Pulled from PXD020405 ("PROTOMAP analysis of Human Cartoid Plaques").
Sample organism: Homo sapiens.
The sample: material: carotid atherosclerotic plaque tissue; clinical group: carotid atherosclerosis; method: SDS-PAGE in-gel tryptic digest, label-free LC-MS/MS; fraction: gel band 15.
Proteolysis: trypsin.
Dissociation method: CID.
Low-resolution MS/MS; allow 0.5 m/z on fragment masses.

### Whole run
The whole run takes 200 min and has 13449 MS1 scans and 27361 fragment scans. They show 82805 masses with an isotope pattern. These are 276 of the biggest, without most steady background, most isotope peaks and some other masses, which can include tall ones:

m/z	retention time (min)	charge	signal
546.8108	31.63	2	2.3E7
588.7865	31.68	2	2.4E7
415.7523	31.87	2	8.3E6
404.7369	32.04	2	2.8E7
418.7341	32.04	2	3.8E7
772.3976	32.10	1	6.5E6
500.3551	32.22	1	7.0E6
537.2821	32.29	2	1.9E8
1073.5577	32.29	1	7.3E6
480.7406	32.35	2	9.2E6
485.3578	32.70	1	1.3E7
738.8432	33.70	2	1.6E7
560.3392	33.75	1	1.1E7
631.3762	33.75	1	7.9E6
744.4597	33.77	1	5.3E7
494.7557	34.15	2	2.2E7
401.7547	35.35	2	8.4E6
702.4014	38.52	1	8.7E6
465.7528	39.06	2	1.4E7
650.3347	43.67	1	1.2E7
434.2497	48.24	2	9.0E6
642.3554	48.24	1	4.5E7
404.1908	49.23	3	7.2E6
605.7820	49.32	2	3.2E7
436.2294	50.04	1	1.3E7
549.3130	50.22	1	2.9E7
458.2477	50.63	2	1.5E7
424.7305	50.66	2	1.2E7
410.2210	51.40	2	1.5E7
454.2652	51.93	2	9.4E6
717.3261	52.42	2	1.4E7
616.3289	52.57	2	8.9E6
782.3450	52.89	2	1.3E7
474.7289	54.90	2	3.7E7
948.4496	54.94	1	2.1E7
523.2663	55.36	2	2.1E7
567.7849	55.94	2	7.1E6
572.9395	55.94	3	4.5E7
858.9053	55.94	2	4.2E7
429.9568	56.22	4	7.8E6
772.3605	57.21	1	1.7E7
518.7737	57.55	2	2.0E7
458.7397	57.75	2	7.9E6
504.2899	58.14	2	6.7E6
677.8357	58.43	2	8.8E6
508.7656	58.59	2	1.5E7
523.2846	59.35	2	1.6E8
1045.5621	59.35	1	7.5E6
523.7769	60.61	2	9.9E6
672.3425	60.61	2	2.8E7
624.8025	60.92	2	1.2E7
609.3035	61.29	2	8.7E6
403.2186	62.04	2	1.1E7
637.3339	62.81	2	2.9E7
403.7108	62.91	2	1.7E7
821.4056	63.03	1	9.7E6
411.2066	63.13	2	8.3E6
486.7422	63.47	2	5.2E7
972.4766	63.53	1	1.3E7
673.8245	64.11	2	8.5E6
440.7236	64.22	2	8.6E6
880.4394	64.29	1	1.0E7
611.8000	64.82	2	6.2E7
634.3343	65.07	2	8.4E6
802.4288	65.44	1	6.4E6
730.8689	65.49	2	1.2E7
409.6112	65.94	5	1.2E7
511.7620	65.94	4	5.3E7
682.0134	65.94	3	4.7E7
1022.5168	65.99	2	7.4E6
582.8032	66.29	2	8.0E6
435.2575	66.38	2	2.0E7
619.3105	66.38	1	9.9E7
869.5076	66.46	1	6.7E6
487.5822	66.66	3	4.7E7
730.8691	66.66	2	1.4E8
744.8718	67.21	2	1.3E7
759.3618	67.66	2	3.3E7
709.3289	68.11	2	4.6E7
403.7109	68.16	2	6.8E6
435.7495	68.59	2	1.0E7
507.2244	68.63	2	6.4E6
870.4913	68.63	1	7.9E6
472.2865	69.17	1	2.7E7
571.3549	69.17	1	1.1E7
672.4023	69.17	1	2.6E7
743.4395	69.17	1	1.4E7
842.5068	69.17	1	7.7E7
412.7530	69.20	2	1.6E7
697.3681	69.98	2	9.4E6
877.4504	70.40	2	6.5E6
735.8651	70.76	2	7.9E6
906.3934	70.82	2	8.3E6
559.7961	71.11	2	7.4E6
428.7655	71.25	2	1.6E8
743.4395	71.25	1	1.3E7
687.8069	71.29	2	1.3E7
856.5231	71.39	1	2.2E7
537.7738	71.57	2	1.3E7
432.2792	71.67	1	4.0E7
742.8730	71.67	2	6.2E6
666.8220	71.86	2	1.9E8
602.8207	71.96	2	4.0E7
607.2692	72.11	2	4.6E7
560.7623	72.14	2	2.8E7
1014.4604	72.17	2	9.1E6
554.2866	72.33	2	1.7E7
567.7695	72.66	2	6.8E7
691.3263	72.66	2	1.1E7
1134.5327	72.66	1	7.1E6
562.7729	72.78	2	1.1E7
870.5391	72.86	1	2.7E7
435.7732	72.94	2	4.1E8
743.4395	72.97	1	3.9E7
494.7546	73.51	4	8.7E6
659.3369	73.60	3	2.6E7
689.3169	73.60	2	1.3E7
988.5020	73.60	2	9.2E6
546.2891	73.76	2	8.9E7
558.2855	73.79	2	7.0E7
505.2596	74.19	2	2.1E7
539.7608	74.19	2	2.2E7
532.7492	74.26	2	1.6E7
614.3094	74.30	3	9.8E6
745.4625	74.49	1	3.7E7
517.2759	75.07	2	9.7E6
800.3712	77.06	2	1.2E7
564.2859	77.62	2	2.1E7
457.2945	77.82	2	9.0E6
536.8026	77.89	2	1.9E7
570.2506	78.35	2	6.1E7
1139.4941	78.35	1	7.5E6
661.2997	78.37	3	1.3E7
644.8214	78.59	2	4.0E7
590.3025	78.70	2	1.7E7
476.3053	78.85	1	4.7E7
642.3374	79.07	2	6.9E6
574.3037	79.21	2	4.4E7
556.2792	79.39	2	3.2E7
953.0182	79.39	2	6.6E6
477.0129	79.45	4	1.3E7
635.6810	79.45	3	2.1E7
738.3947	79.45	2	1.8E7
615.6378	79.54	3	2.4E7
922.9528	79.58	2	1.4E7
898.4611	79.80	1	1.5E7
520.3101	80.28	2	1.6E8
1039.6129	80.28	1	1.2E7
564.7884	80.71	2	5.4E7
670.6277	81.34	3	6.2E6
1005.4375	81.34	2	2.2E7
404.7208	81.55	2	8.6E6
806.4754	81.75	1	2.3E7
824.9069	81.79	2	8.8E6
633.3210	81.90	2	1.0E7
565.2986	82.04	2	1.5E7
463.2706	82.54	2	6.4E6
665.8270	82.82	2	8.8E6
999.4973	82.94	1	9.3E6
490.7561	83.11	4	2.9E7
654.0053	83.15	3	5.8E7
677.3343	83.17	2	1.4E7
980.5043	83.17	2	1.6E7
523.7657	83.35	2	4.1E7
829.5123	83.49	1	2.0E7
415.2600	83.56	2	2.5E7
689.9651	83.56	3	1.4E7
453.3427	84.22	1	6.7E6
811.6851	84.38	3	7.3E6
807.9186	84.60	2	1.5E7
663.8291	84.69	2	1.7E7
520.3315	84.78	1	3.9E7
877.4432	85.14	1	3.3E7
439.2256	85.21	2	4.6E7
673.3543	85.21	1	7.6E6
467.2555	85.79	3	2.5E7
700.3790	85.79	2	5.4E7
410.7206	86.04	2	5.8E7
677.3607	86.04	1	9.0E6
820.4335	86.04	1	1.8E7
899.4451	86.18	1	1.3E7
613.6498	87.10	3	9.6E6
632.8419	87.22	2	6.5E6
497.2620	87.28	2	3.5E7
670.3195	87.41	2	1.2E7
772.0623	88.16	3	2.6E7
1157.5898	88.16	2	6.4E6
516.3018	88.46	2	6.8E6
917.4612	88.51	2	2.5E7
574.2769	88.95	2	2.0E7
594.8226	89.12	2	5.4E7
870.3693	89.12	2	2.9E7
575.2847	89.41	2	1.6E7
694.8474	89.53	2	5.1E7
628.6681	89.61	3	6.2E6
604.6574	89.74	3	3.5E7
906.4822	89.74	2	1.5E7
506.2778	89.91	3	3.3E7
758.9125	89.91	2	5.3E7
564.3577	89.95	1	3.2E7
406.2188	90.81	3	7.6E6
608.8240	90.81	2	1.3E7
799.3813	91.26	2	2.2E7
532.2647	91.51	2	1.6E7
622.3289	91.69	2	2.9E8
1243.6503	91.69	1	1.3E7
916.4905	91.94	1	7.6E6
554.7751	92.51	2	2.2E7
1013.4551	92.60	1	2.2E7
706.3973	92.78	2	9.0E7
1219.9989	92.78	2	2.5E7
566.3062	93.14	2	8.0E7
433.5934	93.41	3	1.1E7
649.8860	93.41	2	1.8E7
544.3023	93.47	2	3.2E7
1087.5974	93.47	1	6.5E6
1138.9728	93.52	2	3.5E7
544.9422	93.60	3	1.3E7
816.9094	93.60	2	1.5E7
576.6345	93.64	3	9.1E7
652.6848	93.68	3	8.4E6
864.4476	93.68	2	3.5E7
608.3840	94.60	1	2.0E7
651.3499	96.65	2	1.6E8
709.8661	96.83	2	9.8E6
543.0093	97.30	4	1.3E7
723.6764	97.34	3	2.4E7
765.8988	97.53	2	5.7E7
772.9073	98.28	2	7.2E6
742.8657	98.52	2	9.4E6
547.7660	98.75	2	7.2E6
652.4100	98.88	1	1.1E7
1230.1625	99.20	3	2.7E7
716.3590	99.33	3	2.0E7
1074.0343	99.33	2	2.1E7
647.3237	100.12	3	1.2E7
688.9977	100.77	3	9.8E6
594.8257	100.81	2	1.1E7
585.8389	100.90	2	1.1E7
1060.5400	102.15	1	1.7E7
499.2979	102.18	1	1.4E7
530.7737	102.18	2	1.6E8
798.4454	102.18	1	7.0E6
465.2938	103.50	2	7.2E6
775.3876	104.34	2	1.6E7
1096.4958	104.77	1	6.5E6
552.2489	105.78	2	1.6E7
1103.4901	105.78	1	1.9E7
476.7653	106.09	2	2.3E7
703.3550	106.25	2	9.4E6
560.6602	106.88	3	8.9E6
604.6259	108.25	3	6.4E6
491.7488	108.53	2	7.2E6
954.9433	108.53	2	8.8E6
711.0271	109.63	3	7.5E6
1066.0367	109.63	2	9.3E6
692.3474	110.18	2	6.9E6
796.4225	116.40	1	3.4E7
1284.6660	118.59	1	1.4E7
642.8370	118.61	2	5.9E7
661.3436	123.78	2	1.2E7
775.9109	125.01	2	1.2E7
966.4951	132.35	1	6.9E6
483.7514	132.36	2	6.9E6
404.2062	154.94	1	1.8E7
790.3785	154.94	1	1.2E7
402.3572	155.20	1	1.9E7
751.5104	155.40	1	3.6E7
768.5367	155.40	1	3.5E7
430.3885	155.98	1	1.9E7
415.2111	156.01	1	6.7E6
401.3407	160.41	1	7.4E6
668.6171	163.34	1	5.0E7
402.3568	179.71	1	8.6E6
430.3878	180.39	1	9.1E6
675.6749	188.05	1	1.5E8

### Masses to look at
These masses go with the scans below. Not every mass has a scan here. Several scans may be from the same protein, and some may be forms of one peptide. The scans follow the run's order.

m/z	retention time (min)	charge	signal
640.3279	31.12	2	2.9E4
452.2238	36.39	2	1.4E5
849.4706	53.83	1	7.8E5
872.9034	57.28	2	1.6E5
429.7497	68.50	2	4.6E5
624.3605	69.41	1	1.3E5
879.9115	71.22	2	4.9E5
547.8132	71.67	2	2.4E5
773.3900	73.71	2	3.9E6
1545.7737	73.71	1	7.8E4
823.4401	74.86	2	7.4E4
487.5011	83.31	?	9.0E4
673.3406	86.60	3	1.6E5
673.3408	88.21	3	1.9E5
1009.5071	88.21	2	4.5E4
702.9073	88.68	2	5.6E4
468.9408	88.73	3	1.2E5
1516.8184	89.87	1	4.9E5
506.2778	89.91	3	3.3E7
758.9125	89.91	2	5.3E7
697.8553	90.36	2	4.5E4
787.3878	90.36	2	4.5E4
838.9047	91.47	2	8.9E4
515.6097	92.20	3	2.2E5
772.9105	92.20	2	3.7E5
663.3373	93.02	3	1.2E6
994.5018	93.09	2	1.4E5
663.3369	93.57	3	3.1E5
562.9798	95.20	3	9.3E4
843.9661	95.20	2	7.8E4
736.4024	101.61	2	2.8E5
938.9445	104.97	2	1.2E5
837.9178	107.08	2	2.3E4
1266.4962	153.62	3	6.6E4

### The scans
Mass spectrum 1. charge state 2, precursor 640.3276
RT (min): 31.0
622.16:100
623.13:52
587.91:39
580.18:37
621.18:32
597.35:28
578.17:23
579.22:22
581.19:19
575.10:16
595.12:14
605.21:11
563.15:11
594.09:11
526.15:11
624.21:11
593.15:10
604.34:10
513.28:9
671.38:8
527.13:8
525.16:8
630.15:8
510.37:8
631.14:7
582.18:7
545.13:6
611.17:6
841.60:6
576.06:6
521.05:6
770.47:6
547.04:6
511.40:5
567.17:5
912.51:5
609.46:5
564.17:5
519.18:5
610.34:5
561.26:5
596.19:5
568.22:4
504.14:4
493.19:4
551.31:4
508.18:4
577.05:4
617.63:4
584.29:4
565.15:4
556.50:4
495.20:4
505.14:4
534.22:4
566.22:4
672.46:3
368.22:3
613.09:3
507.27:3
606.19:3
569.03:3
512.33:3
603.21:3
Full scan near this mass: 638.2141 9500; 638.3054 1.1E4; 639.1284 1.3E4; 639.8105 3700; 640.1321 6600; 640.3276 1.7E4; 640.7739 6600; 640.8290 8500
Suggested sequence: APAGAAAVSASGHGR, 90%
Labelled peaks:
m/z 605.21: y14^2
m/z 513.28: y5
m/z 671.38: y7
m/z 510.37: b7
m/z 841.60: y9
m/z 770.47: y8
m/z 912.51: y10
m/z 609.46: b8
m/z 584.29: y6
m/z 672.46: y7 iso1
m/z 368.22: b5

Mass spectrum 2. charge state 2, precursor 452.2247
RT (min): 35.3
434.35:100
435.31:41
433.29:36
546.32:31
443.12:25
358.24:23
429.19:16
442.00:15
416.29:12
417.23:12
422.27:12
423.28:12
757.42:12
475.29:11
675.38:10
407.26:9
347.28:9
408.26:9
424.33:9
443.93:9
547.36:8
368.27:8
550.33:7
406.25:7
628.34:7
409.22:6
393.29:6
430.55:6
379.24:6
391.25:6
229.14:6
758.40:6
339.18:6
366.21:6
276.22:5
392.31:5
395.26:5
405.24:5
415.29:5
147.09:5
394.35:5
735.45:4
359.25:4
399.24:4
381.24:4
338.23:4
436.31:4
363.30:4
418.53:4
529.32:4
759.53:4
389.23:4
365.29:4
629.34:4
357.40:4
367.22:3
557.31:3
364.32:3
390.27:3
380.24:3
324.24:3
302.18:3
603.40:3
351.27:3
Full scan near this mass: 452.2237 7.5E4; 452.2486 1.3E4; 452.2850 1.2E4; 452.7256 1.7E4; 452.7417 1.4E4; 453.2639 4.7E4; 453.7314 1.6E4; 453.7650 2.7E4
Suggested sequence: (+27.99)-SLEAQAEK, 85%
Labelled peaks:
m/z 546.32: y5
m/z 443.12: p-18^2
m/z 358.24: b3
m/z 429.19: b4
m/z 757.42: b7
m/z 475.29: y4
m/z 675.38: y6
m/z 347.28: y3
m/z 547.36: y5 iso1
m/z 628.34: b6
m/z 229.14: b2
m/z 758.40: b7 iso1
m/z 276.22: y2
m/z 147.09: y1
m/z 359.25: b3 iso1
m/z 629.34: b6 iso1
m/z 557.31: b5

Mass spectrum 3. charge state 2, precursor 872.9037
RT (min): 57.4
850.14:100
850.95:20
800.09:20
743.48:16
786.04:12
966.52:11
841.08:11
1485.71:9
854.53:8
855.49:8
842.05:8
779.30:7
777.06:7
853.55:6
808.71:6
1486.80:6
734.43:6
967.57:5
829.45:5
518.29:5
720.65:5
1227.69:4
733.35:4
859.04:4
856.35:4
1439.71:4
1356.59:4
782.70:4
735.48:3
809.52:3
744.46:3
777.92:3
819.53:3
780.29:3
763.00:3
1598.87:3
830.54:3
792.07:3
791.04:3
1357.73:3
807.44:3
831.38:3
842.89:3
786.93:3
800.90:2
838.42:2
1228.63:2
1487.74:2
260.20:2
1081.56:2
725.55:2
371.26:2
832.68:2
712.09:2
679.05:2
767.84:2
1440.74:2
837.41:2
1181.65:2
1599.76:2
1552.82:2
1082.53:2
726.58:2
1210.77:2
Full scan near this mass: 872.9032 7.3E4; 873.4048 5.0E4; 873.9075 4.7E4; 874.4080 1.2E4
Suggested sequence: (+27.99)-YSQKEDRYEEEIK, 80%; else YS(+27.99)QKEDRYEEEIK, 5%
Positional isomers that this scan does not fully resolve.
Labelled peaks for the leading candidate:
m/z 800.09: b12^2
m/z 743.48: b11^2
m/z 966.52: y7
m/z 1485.71: b11
m/z 779.30: b6
m/z 1486.80: b11 iso1
m/z 967.57: y7 iso1
m/z 1227.69: b9
m/z 1356.59: b10
m/z 780.29: b6 iso1
m/z 1598.87: b12
m/z 1357.73: b10 iso1
m/z 1228.63: b9 iso1
m/z 260.20: y2
m/z 371.26: y3-18
m/z 1599.76: b12 iso1

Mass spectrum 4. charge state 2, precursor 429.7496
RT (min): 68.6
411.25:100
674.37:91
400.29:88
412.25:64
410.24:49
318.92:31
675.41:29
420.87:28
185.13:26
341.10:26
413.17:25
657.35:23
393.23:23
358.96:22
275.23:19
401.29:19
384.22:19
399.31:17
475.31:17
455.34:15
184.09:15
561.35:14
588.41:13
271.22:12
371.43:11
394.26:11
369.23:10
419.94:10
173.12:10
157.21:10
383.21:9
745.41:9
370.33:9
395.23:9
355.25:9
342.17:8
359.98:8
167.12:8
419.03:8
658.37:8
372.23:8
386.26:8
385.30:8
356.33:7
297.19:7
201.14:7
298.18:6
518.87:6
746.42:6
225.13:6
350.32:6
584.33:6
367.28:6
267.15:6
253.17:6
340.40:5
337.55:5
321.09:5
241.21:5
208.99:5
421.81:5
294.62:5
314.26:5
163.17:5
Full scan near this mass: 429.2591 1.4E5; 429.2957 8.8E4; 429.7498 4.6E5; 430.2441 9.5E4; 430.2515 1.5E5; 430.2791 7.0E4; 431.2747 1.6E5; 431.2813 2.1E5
Suggested sequence: (+27.99)-LELAEKK, 40%
Labelled peaks:
m/z 420.87: p-18^2
m/z 275.23: y2
m/z 384.22: b3
m/z 475.31: y4
m/z 455.34: b4
m/z 588.41: y5
m/z 271.22: b2
m/z 386.26: y3-18
m/z 584.33: b5
m/z 253.17: b2-18

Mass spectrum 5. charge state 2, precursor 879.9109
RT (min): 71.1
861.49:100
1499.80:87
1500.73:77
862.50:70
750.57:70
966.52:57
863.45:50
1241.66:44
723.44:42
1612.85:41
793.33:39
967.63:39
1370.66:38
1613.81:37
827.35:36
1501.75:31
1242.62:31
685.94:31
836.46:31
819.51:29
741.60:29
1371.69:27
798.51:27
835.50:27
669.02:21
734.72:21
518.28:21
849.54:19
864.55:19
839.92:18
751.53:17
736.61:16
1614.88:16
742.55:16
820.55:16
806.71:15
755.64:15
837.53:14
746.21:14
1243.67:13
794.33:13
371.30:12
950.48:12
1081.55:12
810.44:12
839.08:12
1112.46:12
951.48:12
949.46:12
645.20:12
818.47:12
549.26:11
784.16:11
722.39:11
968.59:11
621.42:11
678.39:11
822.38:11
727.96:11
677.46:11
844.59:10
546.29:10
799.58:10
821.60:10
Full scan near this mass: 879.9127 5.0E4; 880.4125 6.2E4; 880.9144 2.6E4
Suggested sequence: YSQK(+42.01)EDRYEEEIK, 80%
Labelled peaks:
m/z 1499.80: b11
m/z 1500.73: b11 iso1
m/z 750.57: b11^2
m/z 966.52: y7
m/z 1241.66: b9
m/z 1612.85: b12
m/z 793.33: b6
m/z 967.63: y7 iso1
m/z 1370.66: b10
m/z 1613.81: b12 iso1
m/z 1242.62: b9 iso1
m/z 685.94: b10^2
m/z 1371.69: b10 iso1
m/z 798.51: y12^2
m/z 518.28: y4
m/z 794.33: b6 iso1
m/z 371.30: y3-18
m/z 1081.55: y8
m/z 810.44: y6
m/z 1112.46: b8
m/z 949.46: b7
m/z 549.26: b4
m/z 621.42: b9^2
m/z 678.39: b5

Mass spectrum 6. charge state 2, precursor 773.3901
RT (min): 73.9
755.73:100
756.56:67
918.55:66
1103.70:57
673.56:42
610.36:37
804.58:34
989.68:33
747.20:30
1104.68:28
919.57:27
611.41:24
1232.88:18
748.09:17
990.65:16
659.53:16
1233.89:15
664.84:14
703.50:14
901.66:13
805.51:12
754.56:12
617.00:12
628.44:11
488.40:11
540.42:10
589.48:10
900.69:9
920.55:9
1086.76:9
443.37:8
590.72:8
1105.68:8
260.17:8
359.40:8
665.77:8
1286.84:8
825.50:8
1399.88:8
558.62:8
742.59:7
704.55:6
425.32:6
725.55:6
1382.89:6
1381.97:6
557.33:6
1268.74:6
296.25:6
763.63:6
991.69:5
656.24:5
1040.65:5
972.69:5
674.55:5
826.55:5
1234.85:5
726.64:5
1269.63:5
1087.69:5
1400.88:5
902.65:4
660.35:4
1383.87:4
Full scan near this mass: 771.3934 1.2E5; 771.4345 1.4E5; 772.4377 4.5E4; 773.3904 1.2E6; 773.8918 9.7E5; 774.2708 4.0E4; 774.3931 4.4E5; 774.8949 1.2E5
Suggested sequence: EALENANTNTEVLK, 99%
Labelled peaks:
m/z 918.55: y8
m/z 1103.70: y10
m/z 673.56: y12^2
m/z 610.36: b6-18
m/z 804.58: y7
m/z 989.68: y9
m/z 1104.68: y10 iso1
m/z 919.57: y8 iso1
m/z 1232.88: y11
m/z 990.65: y9 iso1
m/z 1233.89: y11 iso1
m/z 703.50: y6
m/z 901.66: y8-17
m/z 805.51: y7 iso1
m/z 617.00: y11^2
m/z 628.44: b6
m/z 488.40: y4
m/z 540.42: b5-17
m/z 589.48: y5
m/z 900.69: y8-18
m/z 1086.76: y10-17
m/z 443.37: b4
m/z 260.17: y2
m/z 359.40: y3
m/z 1286.84: b12
m/z 825.50: b8-18
m/z 742.59: b7
m/z 704.55: y6 iso1
m/z 425.32: b4-18
m/z 725.55: b7-17
m/z 1382.89: b13-17
m/z 557.33: b5
m/z 1268.74: b12-18
m/z 296.25: b3-18
m/z 1040.65: b10-18
m/z 972.69: y9-17
m/z 1087.69: y10-17 iso1
m/z 902.65: y8-17 iso1
m/z 1383.87: b13-17 iso1

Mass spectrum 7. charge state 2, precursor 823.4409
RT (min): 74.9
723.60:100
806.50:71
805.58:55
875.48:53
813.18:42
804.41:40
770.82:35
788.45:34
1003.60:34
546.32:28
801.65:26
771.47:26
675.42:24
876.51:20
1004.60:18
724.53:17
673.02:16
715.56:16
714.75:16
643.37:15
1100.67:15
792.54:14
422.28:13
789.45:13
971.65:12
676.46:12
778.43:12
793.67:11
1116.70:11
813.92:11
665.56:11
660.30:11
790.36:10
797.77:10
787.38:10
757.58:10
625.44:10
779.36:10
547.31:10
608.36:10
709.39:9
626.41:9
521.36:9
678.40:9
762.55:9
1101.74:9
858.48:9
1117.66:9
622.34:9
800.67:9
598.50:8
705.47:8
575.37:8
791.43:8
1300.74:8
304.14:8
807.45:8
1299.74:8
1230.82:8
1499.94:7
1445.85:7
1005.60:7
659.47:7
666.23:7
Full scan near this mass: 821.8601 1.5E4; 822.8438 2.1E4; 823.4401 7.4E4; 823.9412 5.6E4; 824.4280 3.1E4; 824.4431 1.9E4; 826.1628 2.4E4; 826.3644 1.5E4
Relative to scan 2, this peptide measures about 742.43 Da heavier. The peaks in common include scan 2's y5 and y6. Moved by the same mass: that scan's b2 to 971.65 (b9 here), b3 to 1100.67 (b10 here), b5 to 1299.74 (b12 here), b7 to 1499.94 (b14 here).
Suggested sequence: TVTNNLKSLEAQAEK, 99%
Labelled peaks:
m/z 723.60: y13^2
m/z 875.48: y8
m/z 788.45: y7
m/z 1003.60: y9
m/z 546.32: y5
m/z 771.47: b7
m/z 675.42: y6
m/z 876.51: y8 iso1
m/z 1004.60: y9 iso1
m/z 673.02: y12^2
m/z 643.37: b6
m/z 1100.67: b10
m/z 789.45: y7 iso1
m/z 971.65: b9
m/z 676.46: y6 iso1
m/z 1116.70: y10
m/z 625.44: b6-18
m/z 547.31: y5 iso1
m/z 1101.74: b10 iso1
m/z 858.48: b8
m/z 1117.66: y10 iso1
m/z 1299.74: b12
m/z 1230.82: y11
m/z 1499.94: b14
m/z 1445.85: y13

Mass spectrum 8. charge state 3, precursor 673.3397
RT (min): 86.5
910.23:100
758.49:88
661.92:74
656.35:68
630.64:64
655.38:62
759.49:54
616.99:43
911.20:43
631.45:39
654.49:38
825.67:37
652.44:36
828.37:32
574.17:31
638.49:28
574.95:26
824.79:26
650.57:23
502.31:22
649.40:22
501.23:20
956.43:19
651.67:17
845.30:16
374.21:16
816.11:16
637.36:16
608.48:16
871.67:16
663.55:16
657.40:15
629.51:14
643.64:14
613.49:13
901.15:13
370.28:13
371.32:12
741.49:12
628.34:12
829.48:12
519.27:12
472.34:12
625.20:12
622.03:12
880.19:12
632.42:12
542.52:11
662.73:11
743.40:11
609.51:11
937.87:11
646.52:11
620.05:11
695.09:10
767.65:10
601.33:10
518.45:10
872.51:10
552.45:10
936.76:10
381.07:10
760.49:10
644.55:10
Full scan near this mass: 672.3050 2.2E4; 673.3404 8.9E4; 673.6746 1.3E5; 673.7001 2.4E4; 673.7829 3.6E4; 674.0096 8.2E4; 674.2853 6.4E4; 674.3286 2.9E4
Suggested sequence: AQK(+42.01)DEEKM(+15.99)EIQEIQLK, 85%
Labelled peaks:
m/z 910.23: y14^2
m/z 758.49: y6
m/z 630.64: y5 or b10^2
m/z 574.17: b9^2 or y9^2
m/z 638.49: y10^2
m/z 816.11: b13^2 or y13-18^2
m/z 370.28: b3 or y3-18
m/z 880.19: b14^2
m/z 743.40: b6
m/z 695.09: b11^2
m/z 767.65: y12^2
m/z 936.76: b15^2

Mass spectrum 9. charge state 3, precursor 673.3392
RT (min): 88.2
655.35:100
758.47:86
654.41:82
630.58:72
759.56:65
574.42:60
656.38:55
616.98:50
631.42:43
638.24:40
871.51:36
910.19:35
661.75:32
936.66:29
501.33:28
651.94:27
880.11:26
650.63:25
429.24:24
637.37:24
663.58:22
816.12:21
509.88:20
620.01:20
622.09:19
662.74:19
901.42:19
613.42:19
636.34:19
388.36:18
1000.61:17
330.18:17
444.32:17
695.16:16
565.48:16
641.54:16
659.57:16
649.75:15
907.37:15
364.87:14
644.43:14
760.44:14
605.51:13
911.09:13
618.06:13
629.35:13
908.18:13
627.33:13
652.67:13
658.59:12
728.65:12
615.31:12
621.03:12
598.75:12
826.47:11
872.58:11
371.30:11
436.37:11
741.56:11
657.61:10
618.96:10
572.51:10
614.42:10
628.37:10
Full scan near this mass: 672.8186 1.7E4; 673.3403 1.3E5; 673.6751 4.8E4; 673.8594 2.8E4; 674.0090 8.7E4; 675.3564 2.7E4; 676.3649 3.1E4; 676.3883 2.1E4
The same precursor as scan 8, but 2 min later. A modification may sit on another residue here, which would move the fragments between the two sites. The peaks in common include that scan's b14^2, b15^2, y6 and y14^2.
Suggested sequence: AQKDEEK(+42.01)M(+15.99)EIQEIQLK, 70%; else AQK(+42.01)DEEKM(+15.99)EIQEIQLK, 20%
Positional isomers that this scan does not fully resolve.
Labelled peaks for the leading candidate:
m/z 758.47: y6
m/z 630.58: y5 or b10^2
m/z 574.42: b9^2 or y9^2
m/z 871.51: y7
m/z 910.19: y14^2
m/z 936.66: b15^2
m/z 501.33: y4
m/z 880.11: b14^2
m/z 816.12: b13^2
m/z 509.88: b8^2
m/z 613.42: y5-17
m/z 388.36: y3
m/z 1000.61: y8
m/z 659.57: y10^2
m/z 872.58: y7 iso1
m/z 371.30: y3-17
m/z 436.37: b7^2 or y7^2
m/z 614.42: y5-17 iso1

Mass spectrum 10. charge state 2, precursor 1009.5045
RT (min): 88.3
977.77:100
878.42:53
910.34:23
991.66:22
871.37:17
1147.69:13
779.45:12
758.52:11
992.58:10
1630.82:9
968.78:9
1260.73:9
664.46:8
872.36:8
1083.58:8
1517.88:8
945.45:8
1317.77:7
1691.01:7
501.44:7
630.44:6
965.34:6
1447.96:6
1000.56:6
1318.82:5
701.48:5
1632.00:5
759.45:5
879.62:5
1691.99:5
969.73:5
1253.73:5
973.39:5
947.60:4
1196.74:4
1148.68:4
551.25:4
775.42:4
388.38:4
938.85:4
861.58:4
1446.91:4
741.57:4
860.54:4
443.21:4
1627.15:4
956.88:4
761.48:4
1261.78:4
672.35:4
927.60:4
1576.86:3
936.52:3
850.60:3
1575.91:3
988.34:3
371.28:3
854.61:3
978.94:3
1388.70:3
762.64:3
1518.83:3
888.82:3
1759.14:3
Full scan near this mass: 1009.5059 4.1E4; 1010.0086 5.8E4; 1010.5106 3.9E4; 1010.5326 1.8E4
Suggested sequence: AQKDEEK(+42.01)M(+15.99)EIQEIQLK, 90%
Labelled peaks:
m/z 910.34: y14^2
m/z 871.37: b7 or y7
m/z 1147.69: y9
m/z 779.45: y12-18^2
m/z 758.52: y6
m/z 1630.82: b13
m/z 1260.73: b10
m/z 1517.88: b12
m/z 1317.77: y10
m/z 1691.01: y13
m/z 501.44: y4
m/z 630.44: y5
m/z 1318.82: y10 iso1
m/z 701.48: b6
m/z 1632.00: b13 iso1
m/z 759.45: y6 iso1
m/z 1691.99: y13 iso1
m/z 1148.68: y9 iso1
m/z 388.38: y3
m/z 1446.91: y11
m/z 741.57: y6-17
m/z 443.21: b4
m/z 1261.78: b10 iso1
m/z 1576.86: y12 iso1
m/z 1575.91: y12
m/z 371.28: y3-17
m/z 1388.70: b11
m/z 1518.83: b12 iso1

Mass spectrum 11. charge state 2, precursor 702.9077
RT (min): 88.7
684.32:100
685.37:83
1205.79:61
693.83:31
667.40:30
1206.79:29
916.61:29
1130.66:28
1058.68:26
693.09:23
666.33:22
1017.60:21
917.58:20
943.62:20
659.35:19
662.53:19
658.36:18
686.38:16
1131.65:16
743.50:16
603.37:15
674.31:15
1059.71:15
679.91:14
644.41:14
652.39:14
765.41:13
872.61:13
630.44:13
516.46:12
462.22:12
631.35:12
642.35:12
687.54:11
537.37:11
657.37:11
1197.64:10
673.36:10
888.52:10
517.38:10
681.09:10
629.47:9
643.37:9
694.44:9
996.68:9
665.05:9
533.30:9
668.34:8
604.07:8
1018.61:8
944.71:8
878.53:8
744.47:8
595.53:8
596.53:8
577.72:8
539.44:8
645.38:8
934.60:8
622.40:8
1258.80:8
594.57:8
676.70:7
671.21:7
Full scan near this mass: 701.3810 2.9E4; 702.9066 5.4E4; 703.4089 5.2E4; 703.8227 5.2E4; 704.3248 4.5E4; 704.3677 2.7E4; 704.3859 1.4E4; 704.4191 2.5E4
Suggested sequence: AKFDAELLEIKK, 99%
Labelled peaks:
m/z 1205.79: y10
m/z 693.83: p-18^2
m/z 667.40: y11^2
m/z 1206.79: y10 iso1
m/z 1130.66: b10
m/z 1058.68: y9
m/z 1017.60: b9
m/z 943.62: y8
m/z 1131.65: b10 iso1
m/z 743.50: y6
m/z 603.37: y10^2
m/z 1059.71: y9 iso1
m/z 644.41: b6-18
m/z 872.61: y7
m/z 630.44: y5
m/z 462.22: b4
m/z 888.52: b8
m/z 517.38: y4
m/z 533.30: b5
m/z 1018.61: b9 iso1
m/z 944.71: y8 iso1
m/z 744.47: y6 iso1
m/z 1258.80: b11
m/z 594.57: y10-18^2

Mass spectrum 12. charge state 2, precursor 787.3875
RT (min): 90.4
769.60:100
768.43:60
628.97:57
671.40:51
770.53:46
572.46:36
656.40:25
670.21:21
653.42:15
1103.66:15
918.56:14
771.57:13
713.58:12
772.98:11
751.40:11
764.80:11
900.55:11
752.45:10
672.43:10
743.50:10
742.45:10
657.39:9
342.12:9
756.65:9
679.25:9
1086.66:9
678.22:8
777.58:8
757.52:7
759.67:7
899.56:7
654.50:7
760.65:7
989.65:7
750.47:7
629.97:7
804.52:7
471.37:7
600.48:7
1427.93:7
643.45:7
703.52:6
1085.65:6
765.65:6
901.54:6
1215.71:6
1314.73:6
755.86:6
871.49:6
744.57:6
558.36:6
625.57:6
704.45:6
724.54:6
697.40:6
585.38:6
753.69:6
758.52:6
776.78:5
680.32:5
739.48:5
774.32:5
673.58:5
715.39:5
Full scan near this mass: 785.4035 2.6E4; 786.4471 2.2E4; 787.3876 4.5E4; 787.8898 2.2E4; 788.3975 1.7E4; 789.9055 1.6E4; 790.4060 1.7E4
Against scan 6, this peptide measures about 27.99 Da heavier. Shared peaks include scan 6's y6, y7, y8, y9 and y10. Moved by the same mass: scan 6's b5 to 585.38, b6 to 656.40, b12 to 1314.73.
Suggested sequence: (+27.99)-EALENANTNTEVLK, 90%
Labelled peaks:
m/z 572.46: y5-17
m/z 656.40: b6
m/z 1103.66: y10
m/z 918.56: y8
m/z 900.55: y8-18
m/z 742.45: a7
m/z 657.39: b6 iso1
m/z 342.12: b3
m/z 1086.66: y10-17 or b10
m/z 989.65: y9
m/z 804.52: y7
m/z 703.52: y6
m/z 1085.65: y10-18
m/z 1314.73: b12
m/z 871.49: b8
m/z 585.38: b5

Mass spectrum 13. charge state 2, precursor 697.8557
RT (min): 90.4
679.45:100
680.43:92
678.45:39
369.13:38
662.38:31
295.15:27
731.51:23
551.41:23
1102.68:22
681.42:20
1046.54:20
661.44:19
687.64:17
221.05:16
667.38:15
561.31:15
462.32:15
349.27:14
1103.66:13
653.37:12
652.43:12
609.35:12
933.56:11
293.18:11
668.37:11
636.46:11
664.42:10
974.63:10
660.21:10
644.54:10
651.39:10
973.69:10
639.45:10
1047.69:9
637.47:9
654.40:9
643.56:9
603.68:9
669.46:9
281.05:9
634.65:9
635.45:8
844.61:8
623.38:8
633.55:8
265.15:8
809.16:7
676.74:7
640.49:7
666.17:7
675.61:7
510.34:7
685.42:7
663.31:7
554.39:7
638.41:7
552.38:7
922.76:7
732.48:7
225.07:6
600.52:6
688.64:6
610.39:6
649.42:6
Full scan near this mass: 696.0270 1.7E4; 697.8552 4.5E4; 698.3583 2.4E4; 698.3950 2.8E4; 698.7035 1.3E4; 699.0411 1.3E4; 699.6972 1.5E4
Suggested sequence: YEEEIK(+42.01)VLSDK, 90%
Labelled peaks:
m/z 731.51: y6
m/z 551.41: b4
m/z 1102.68: y9
m/z 1046.54: b8
m/z 561.31: y5
m/z 462.32: y4
m/z 349.27: y3
m/z 1103.66: y9 iso1
m/z 933.56: b7
m/z 293.18: b2
m/z 664.42: b5
m/z 973.69: y8
m/z 1047.69: b8 iso1
m/z 844.61: y7
m/z 265.15: a2
m/z 552.38: b4 iso1
m/z 732.48: y6 iso1

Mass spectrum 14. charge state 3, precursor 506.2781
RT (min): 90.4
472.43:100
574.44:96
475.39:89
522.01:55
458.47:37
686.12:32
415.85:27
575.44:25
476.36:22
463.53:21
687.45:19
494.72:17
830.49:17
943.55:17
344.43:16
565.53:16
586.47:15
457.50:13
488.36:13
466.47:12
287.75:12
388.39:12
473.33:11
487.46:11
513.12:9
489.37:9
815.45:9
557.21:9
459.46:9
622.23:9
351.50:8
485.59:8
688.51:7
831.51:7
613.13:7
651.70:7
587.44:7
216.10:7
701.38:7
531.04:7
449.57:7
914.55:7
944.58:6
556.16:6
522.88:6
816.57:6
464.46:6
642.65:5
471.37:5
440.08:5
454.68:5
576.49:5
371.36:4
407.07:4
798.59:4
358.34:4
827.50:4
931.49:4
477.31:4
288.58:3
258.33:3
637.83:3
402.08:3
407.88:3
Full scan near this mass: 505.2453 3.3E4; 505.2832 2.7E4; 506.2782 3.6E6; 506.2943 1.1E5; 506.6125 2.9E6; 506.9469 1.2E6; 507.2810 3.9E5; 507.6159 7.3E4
Suggested sequence: SKQLEDELVSLQK, 99%
Labelled peaks:
m/z 472.43: b8^2
m/z 574.44: y5
m/z 475.39: y4
m/z 522.01: b9^2
m/z 686.12: b12^2
m/z 415.85: b7^2
m/z 575.44: y5 iso1
m/z 476.36: y4 iso1
m/z 463.53: b8-18^2
m/z 687.45: y6
m/z 830.49: b7
m/z 943.55: b8
m/z 344.43: y6^2 or b3
m/z 565.53: b10^2
m/z 586.47: b5
m/z 466.47: y8^2
m/z 287.75: y5^2
m/z 388.39: y3
m/z 622.23: b11^2
m/z 351.50: b6^2
m/z 688.51: y6 iso1
m/z 831.51: b7 iso1
m/z 701.38: b6
m/z 531.04: y9^2
m/z 914.55: y8-17
m/z 944.58: b8 iso1
m/z 371.36: y3-17
m/z 798.59: y7-18
m/z 258.33: y2-17

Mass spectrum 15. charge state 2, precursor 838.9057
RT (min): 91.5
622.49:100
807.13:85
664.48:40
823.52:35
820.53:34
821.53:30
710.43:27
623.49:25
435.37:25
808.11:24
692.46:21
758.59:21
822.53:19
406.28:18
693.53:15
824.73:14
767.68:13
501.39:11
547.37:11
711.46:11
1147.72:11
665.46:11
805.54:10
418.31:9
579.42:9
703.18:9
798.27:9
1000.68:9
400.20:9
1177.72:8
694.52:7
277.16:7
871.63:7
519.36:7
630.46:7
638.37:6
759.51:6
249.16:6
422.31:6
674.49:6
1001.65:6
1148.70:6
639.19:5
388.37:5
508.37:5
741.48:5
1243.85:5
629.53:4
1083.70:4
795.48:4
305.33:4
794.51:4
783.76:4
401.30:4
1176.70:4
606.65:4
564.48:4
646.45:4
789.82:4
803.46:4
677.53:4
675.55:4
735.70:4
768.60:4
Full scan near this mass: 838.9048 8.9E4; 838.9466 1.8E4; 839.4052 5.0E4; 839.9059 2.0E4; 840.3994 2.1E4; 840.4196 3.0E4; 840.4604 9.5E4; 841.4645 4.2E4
Suggested sequence: (+27.99)-DEEKM(+15.99)ELQEIQLK, 20%; else (+27.99)-DEEKM(+15.99)EIQEIQLK, 20%
These differ only by I and L, which have the same mass.
Labelled peaks for the leading candidate:
m/z 758.59: y6
m/z 767.68: y12^2
m/z 501.39: y4
m/z 1147.72: y9
m/z 703.18: y11^2
m/z 1000.68: y8
m/z 871.63: y7
m/z 630.46: y5
m/z 759.51: y6 iso1
m/z 1001.65: y8 iso1
m/z 1148.70: y9 iso1
m/z 388.37: y3
m/z 741.48: y6-17
m/z 1176.70: b9
m/z 677.53: b5

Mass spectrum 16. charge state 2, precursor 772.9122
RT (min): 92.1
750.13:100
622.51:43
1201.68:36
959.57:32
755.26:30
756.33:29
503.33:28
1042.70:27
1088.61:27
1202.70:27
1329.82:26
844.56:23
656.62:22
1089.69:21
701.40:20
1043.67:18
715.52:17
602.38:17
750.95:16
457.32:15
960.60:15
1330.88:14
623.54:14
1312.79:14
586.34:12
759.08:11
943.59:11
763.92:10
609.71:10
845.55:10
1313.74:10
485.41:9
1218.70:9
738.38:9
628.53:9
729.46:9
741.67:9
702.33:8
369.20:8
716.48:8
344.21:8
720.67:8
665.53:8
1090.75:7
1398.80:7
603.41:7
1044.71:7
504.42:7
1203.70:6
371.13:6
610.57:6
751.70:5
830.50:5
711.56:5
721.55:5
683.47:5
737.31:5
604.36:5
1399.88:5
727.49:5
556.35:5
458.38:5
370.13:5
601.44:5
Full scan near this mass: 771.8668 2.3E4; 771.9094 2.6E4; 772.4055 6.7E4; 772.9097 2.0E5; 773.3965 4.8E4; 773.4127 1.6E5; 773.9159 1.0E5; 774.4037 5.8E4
Compared with scan 14, the neutral mass is about 28.00 Da heavier. The peaks in common include that scan's b5, b6, b7 and b8. Moved by the same mass: scan 14's y4 to 503.33, y5 to 602.38, y6 to 715.52.
Suggested sequence: SKQLEDELVS(+27.99)LQK, 85%
Labelled peaks:
m/z 1201.68: y10
m/z 959.57: y8
m/z 503.33: y4
m/z 1042.70: b9
m/z 1088.61: y9
m/z 1202.70: y10 iso1
m/z 1329.82: y11
m/z 844.56: y7
m/z 1089.69: y9 iso1
m/z 701.40: b6
m/z 1043.67: b9 iso1
m/z 715.52: y6
m/z 602.38: y5
m/z 457.32: b4
m/z 960.60: y8 iso1
m/z 1330.88: y11 iso1
m/z 1312.79: y11-17
m/z 586.34: b5
m/z 943.59: b8
m/z 763.92: p-18^2
m/z 845.55: y7 iso1
m/z 1313.74: y11-17 iso1
m/z 485.41: y4-18
m/z 729.46: y12^2
m/z 702.33: b6 iso1
m/z 716.48: y6 iso1
m/z 344.21: b3
m/z 665.53: y11^2
m/z 1398.80: b12
m/z 603.41: y5 iso1
m/z 504.42: y4 iso1
m/z 830.50: b7
m/z 683.47: b6-18
m/z 1399.88: b12 iso1
m/z 458.38: b4 iso1
m/z 601.44: y10^2

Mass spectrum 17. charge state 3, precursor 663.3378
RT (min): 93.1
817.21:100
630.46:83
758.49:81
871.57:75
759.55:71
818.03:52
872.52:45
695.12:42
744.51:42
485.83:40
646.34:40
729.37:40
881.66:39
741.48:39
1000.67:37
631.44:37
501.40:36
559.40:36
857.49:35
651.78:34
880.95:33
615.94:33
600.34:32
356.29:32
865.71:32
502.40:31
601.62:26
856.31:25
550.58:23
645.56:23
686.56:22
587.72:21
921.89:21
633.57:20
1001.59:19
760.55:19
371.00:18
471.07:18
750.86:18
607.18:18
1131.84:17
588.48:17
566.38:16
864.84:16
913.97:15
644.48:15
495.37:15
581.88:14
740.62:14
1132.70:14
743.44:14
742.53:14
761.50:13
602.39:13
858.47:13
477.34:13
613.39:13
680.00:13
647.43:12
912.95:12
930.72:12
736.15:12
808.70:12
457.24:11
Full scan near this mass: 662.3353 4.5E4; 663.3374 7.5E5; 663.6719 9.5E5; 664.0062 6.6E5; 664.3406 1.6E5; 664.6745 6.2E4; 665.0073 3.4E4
Against scan 10, the neutral mass is about 30.00 Da lighter. Shared peaks include that scan's y4, y5 and y6.
Suggested sequence: (+27.99)-AQKDEEKMEIQEIQLK, 85%
Labelled peaks:
m/z 817.21: y13^2
m/z 630.46: y5
m/z 758.49: y6
m/z 871.57: y7
m/z 872.52: y7 iso1
m/z 695.12: y11^2
m/z 744.51: b12^2
m/z 729.37: b6
m/z 1000.67: y8
m/z 631.44: y5 iso1
m/z 501.40: y4
m/z 559.40: b9^2
m/z 857.49: b7
m/z 880.95: y14^2
m/z 615.94: b10^2
m/z 600.34: b5
m/z 356.29: b3
m/z 1001.59: y8 iso1
m/z 566.38: y9^2
m/z 864.84: b14^2
m/z 858.47: b7 iso1
m/z 613.39: y5-17
m/z 680.00: b11^2

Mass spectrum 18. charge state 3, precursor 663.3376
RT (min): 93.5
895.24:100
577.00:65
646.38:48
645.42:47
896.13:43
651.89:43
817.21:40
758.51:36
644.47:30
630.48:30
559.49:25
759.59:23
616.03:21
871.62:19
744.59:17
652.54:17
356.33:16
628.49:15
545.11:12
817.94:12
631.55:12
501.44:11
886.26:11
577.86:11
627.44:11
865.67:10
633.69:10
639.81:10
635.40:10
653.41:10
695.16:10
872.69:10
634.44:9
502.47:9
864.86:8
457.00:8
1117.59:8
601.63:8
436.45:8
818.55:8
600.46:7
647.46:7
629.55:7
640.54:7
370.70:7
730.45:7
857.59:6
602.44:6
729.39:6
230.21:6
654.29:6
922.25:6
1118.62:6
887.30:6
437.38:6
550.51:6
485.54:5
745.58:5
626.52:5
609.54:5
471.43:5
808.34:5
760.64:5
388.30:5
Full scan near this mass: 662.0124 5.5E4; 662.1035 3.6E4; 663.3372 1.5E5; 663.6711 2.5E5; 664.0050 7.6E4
The same precursor as scan 17 and at about the same time. Recurring here: that scan's b12^2, b14^2, y4, y5, y6, y7, y11^2 and y13^2.
Suggested sequence: (+27.99)-AQKDEEKMEIQEIQLK, 55%; else AQK(+27.99)DEEKMEIQEIQLK, 35%
Positional isomers that this scan does not fully resolve.
Labelled peaks for the leading candidate:
m/z 577.00: b14^3
m/z 817.21: y13^2
m/z 758.51: y6
m/z 630.48: y5
m/z 559.49: b9^2
m/z 616.03: b10^2
m/z 871.62: y7
m/z 744.59: b12^2
m/z 356.33: b3
m/z 545.11: y13^3
m/z 631.55: y5 iso1
m/z 501.44: y4
m/z 695.16: y11^2
m/z 872.69: y7 iso1
m/z 864.86: b14^2
m/z 1117.59: b9
m/z 436.45: y7^2
m/z 600.46: b5
m/z 857.59: b7
m/z 729.39: b6
m/z 1118.62: b9 iso1
m/z 550.51: b9-18^2
m/z 471.43: b4
m/z 388.30: y3

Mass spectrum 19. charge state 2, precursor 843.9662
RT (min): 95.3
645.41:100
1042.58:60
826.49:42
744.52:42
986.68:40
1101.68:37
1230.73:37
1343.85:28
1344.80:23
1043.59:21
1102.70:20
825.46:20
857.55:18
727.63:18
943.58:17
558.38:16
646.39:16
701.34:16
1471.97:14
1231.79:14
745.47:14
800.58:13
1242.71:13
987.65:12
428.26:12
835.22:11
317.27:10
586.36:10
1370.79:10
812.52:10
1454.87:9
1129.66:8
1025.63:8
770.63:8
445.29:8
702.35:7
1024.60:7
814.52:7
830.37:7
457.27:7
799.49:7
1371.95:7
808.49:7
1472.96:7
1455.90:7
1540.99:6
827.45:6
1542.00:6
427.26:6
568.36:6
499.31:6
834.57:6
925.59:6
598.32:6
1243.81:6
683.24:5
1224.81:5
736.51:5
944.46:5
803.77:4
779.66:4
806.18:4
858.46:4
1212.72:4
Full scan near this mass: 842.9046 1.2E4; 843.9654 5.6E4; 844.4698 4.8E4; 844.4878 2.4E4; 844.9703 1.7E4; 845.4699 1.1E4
Relative to scan 14, the neutral mass is about 170.11 Da heavier. The peaks in common include scan 14's b5, b6, b7 and b8. Shifted by that mass: scan 14's y3 to 558.38 (y4 here), y4 to 645.41 (y5 here), y5 to 744.52 (y6 here), y6 to 857.55 (y7 here).
Suggested sequence: SKQLEDELVSLQK(+42.01)K, 90%
Labelled peaks:
m/z 645.41: y5
m/z 1042.58: b9
m/z 744.52: y6
m/z 986.68: y8
m/z 1101.68: y9
m/z 1230.73: y10
m/z 1343.85: y11
m/z 1344.80: y11 iso1
m/z 1043.59: b9 iso1
m/z 1102.70: y9 iso1
m/z 857.55: y7
m/z 727.63: y12-18^2 or y6-17
m/z 943.58: b8
m/z 558.38: y4
m/z 646.39: y5 iso1
m/z 701.34: b6
m/z 1471.97: y12
m/z 1231.79: y10 iso1
m/z 745.47: y6 iso1
m/z 800.58: y13^2
m/z 1242.71: b11
m/z 987.65: y8 iso1
m/z 428.26: y3-17
m/z 835.22: p-18^2
m/z 317.27: y2
m/z 586.36: b5
m/z 1370.79: b12
m/z 812.52: b7-18
m/z 1454.87: y12-17
m/z 1129.66: b10
m/z 1025.63: b9-17
m/z 445.29: y3
m/z 702.35: b6 iso1
m/z 1024.60: b9-18
m/z 830.37: b7
m/z 457.27: b4
m/z 1371.95: b12 iso1
m/z 1472.96: y12 iso1
m/z 1455.90: y12-17 iso1
m/z 1540.99: b13
m/z 1542.00: b13 iso1
m/z 427.26: y3-18
m/z 568.36: b5-18
m/z 925.59: b8-18
m/z 1243.81: b11 iso1
m/z 683.24: b6-18
m/z 1224.81: b11-18
m/z 736.51: y12^2
m/z 944.46: b8 iso1
m/z 858.46: y7 iso1
m/z 1212.72: y10-18

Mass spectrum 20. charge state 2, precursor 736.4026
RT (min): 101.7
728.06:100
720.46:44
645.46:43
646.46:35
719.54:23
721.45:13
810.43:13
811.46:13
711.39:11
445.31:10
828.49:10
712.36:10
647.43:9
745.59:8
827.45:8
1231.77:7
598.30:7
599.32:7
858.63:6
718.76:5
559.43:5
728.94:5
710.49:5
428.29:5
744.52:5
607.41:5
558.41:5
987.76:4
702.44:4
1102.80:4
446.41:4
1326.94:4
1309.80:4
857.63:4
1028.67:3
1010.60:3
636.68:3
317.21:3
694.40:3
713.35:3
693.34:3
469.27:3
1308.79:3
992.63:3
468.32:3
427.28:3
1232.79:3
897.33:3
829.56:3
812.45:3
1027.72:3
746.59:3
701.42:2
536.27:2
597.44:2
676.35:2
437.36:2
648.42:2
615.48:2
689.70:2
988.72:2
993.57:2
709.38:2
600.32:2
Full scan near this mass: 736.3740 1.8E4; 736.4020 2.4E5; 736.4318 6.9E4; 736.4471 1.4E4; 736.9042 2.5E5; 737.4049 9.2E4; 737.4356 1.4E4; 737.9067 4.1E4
Relative to scan 19, this peptide measures about 215.13 Da lighter. Recurring here: that scan's y2, y3, y4, y5, y6 and y7. Moved by the same mass: that scan's b9 to 827.45 (b7 here).
Suggested sequence: QLEDELVSLQK(+42.01)K, 85%
Labelled peaks:
m/z 645.46: y5
m/z 810.43: b7-17
m/z 711.39: b6-17
m/z 445.31: y3
m/z 827.45: b7
m/z 598.30: b5-17
m/z 428.29: y3-17
m/z 744.52: y6
m/z 558.41: y4
m/z 446.41: y3 iso1
m/z 857.63: y7
m/z 1010.60: b9-17
m/z 317.21: y2
m/z 469.27: b4-17
m/z 1308.79: b11-17
m/z 468.32: b4-18
m/z 427.28: y3-18

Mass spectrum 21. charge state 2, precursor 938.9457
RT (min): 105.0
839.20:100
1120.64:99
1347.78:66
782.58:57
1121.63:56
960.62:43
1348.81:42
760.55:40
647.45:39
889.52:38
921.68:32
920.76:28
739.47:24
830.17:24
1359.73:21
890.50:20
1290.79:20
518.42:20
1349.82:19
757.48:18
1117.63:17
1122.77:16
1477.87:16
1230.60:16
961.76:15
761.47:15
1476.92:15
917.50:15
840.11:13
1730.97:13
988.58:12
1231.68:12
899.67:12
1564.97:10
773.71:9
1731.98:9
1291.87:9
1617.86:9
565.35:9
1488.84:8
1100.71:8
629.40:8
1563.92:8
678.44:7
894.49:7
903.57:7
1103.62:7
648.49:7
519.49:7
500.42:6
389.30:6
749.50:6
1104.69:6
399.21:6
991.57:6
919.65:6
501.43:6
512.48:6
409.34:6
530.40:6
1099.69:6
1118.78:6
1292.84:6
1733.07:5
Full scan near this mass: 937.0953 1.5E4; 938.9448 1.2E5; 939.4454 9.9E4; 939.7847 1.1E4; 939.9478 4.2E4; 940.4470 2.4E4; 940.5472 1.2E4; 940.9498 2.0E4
Suggested sequence: AELSEGK(+42.01)C(+57.02)AELEEELK, 90%
Labelled peaks:
m/z 839.20: y14^2
m/z 1120.64: y9
m/z 1347.78: y11
m/z 782.58: y13^2
m/z 1121.63: y9 iso1
m/z 960.62: y8
m/z 1348.81: y11 iso1
m/z 760.55: y6
m/z 647.45: y5
m/z 889.52: y7
m/z 739.47: b7-18
m/z 830.17: y14-18^2
m/z 1359.73: b12
m/z 890.50: y7 iso1
m/z 1290.79: y10
m/z 518.42: y4
m/z 757.48: b7
m/z 1117.63: b10
m/z 1477.87: y12 iso1
m/z 1230.60: b11
m/z 961.76: y8 iso1
m/z 761.47: y6 iso1
m/z 1476.92: y12
m/z 917.50: b8
m/z 1730.97: b15
m/z 988.58: b9
m/z 1231.68: b11 iso1
m/z 773.71: y13-18^2
m/z 1731.98: b15 iso1
m/z 1291.87: y10 iso1
m/z 1617.86: b14
m/z 1488.84: b13
m/z 1100.71: b10-17
m/z 629.40: y5-18
m/z 1563.92: y13
m/z 903.57: y15^2
m/z 1103.62: y9-17
m/z 648.49: y5 iso1
m/z 519.49: y4 iso1
m/z 500.42: y4-18
m/z 389.30: y3
m/z 512.48: b5-18
m/z 530.40: b5
m/z 1099.69: b10-18
m/z 1118.78: b10 iso1

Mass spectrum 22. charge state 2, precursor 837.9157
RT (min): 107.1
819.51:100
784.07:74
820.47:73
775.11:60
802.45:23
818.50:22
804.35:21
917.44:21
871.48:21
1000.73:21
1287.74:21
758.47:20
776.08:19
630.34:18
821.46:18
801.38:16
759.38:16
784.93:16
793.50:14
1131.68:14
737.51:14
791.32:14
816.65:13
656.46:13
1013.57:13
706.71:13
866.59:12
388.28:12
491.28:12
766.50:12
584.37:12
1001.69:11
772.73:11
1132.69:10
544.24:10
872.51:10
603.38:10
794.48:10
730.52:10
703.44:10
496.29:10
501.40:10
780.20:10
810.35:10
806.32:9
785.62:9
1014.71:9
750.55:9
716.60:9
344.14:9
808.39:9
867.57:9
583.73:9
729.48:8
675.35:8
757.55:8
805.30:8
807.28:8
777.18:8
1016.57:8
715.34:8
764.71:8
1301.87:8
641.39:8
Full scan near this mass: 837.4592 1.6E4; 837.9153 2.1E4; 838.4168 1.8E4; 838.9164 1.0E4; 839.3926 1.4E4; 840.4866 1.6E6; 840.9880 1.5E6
Suggested sequence: DEEK(+42.01)MELQEIQLK, 45%; else DEEK(+42.01)MEIQEIQLK, 45%
These differ only by I and L, which have the same mass.
Labelled peaks for the leading candidate:
m/z 804.35: b6
m/z 917.44: b7
m/z 871.48: y7
m/z 1000.73: y8
m/z 1287.74: b10
m/z 758.47: y6
m/z 630.34: y5
m/z 1131.68: y9
m/z 388.28: y3
m/z 1001.69: y8 iso1
m/z 1132.69: y9 iso1
m/z 544.24: b4
m/z 872.51: y7 iso1
m/z 501.40: y4
m/z 675.35: b5
m/z 805.30: b6 iso1
m/z 764.71: b12^2
m/z 1301.87: y10

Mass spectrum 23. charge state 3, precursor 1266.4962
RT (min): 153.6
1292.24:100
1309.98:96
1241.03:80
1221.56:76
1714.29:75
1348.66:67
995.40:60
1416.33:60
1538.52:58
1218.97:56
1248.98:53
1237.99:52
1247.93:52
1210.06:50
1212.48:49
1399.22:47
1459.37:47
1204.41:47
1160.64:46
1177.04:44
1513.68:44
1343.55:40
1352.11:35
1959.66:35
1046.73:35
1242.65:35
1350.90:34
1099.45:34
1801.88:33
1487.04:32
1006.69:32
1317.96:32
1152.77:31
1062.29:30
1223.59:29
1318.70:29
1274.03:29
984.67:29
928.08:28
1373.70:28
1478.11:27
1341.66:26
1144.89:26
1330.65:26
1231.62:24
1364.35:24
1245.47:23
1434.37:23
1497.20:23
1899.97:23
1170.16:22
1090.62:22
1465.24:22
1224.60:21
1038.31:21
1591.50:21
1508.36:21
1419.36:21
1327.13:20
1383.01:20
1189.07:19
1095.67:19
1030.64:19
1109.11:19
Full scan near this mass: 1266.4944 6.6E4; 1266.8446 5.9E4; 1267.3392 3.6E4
Suggested sequence: GRC(+57.02)IDGQC(+57.02)IC(+57.02)DDGFTGEDC(+57.02)SQLAC(+57.02)PSDC(+57.02)NDQGK via the M+2 peak, 40%
Labelled peaks:
m/z 1538.52: b27^2
m/z 1152.77: b20^2
m/z 928.08: y16^2
m/z 1144.89: y20^2
m/z 1364.35: y12
m/z 1109.11: b19^2

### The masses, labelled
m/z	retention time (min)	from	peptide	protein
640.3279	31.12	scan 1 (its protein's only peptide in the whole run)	APAGAAAVSASGHGR	GDF7 (rests on one peptide)
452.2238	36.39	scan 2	(+27.99)-SLEAQAEK	TPM1 (or a close relative)
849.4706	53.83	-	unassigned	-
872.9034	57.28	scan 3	(+27.99)-YSQKEDRYEEEIK (site uncertain)	TPM1
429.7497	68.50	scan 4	(+27.99)-LELAEKK (only a guess)	TPM1 (or a close relative), if the peptide is right
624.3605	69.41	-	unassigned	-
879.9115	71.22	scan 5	YSQK(+42.01)EDRYEEEIK (uncertain)	TPM1, if the peptide is right
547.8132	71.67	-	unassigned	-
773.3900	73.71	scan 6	EALENANTNTEVLK	CHMP4B
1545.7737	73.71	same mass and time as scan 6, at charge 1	EALENANTNTEVLK	CHMP4B
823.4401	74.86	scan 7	TVTNNLKSLEAQAEK	TPM1
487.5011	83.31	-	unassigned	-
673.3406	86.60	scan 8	AQK(+42.01)DEEKM(+15.99)EIQEIQLK	TPM1
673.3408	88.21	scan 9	AQKDEEK(+42.01)M(+15.99)EIQEIQLK (site uncertain)	TPM1
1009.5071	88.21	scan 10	AQKDEEK(+42.01)M(+15.99)EIQEIQLK	TPM1
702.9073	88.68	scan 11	AKFDAELLEIKK	RWDD1
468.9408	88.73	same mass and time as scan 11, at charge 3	AKFDAELLEIKK	RWDD1
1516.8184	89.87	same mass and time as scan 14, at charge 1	SKQLEDELVSLQK	TPM1
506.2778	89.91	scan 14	SKQLEDELVSLQK	TPM1
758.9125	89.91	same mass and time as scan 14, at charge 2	SKQLEDELVSLQK	TPM1
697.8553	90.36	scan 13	YEEEIK(+42.01)VLSDK	TPM1
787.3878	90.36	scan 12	(+27.99)-EALENANTNTEVLK	CHMP4B
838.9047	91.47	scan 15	(+27.99)-DEEKM(+15.99)ELQEIQLK (only a guess)	TPM1 (or a close relative), if the peptide is right
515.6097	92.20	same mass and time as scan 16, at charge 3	SKQLEDELVS(+27.99)LQK	TPM1
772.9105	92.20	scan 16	SKQLEDELVS(+27.99)LQK	TPM1
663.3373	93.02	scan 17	(+27.99)-AQKDEEKMEIQEIQLK	TPM1
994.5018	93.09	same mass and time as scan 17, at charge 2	(+27.99)-AQKDEEKMEIQEIQLK	TPM1
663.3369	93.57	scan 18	(+27.99)-AQKDEEKMEIQEIQLK (site uncertain)	TPM1
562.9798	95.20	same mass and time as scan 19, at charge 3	SKQLEDELVSLQK(+42.01)K	TPM1
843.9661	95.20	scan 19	SKQLEDELVSLQK(+42.01)K	TPM1
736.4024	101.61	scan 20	QLEDELVSLQK(+42.01)K	TPM1
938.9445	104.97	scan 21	AELSEGK(+42.01)C(+57.02)AELEEELK	TPM1
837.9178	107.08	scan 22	DEEK(+42.01)MELQEIQLK (I or L uncertain)	TPM1 (or a close relative)
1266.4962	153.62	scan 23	GRC(+57.02)IDGQC(+57.02)IC(+57.02)DDGFTGEDC(+57.02)SQLAC(+57.02)PSDC(+57.02)NDQGK via the M+2 peak (only a guess)	TNC, if the peptide is right

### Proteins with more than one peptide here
- Scans 2, 3, 7, 8, 9, 10, 13, 14, 16, 17, 18, 19, 20, 21 and 22: 10 peptides of Tropomyosin alpha-1 chain (TPM1, P09493). These scans cover residues 36-49, 134-149 and 183-231 of its 284 residues. 2 of the peptides could also come from a close relative. Scans 4, 5 and 15 may belong here too.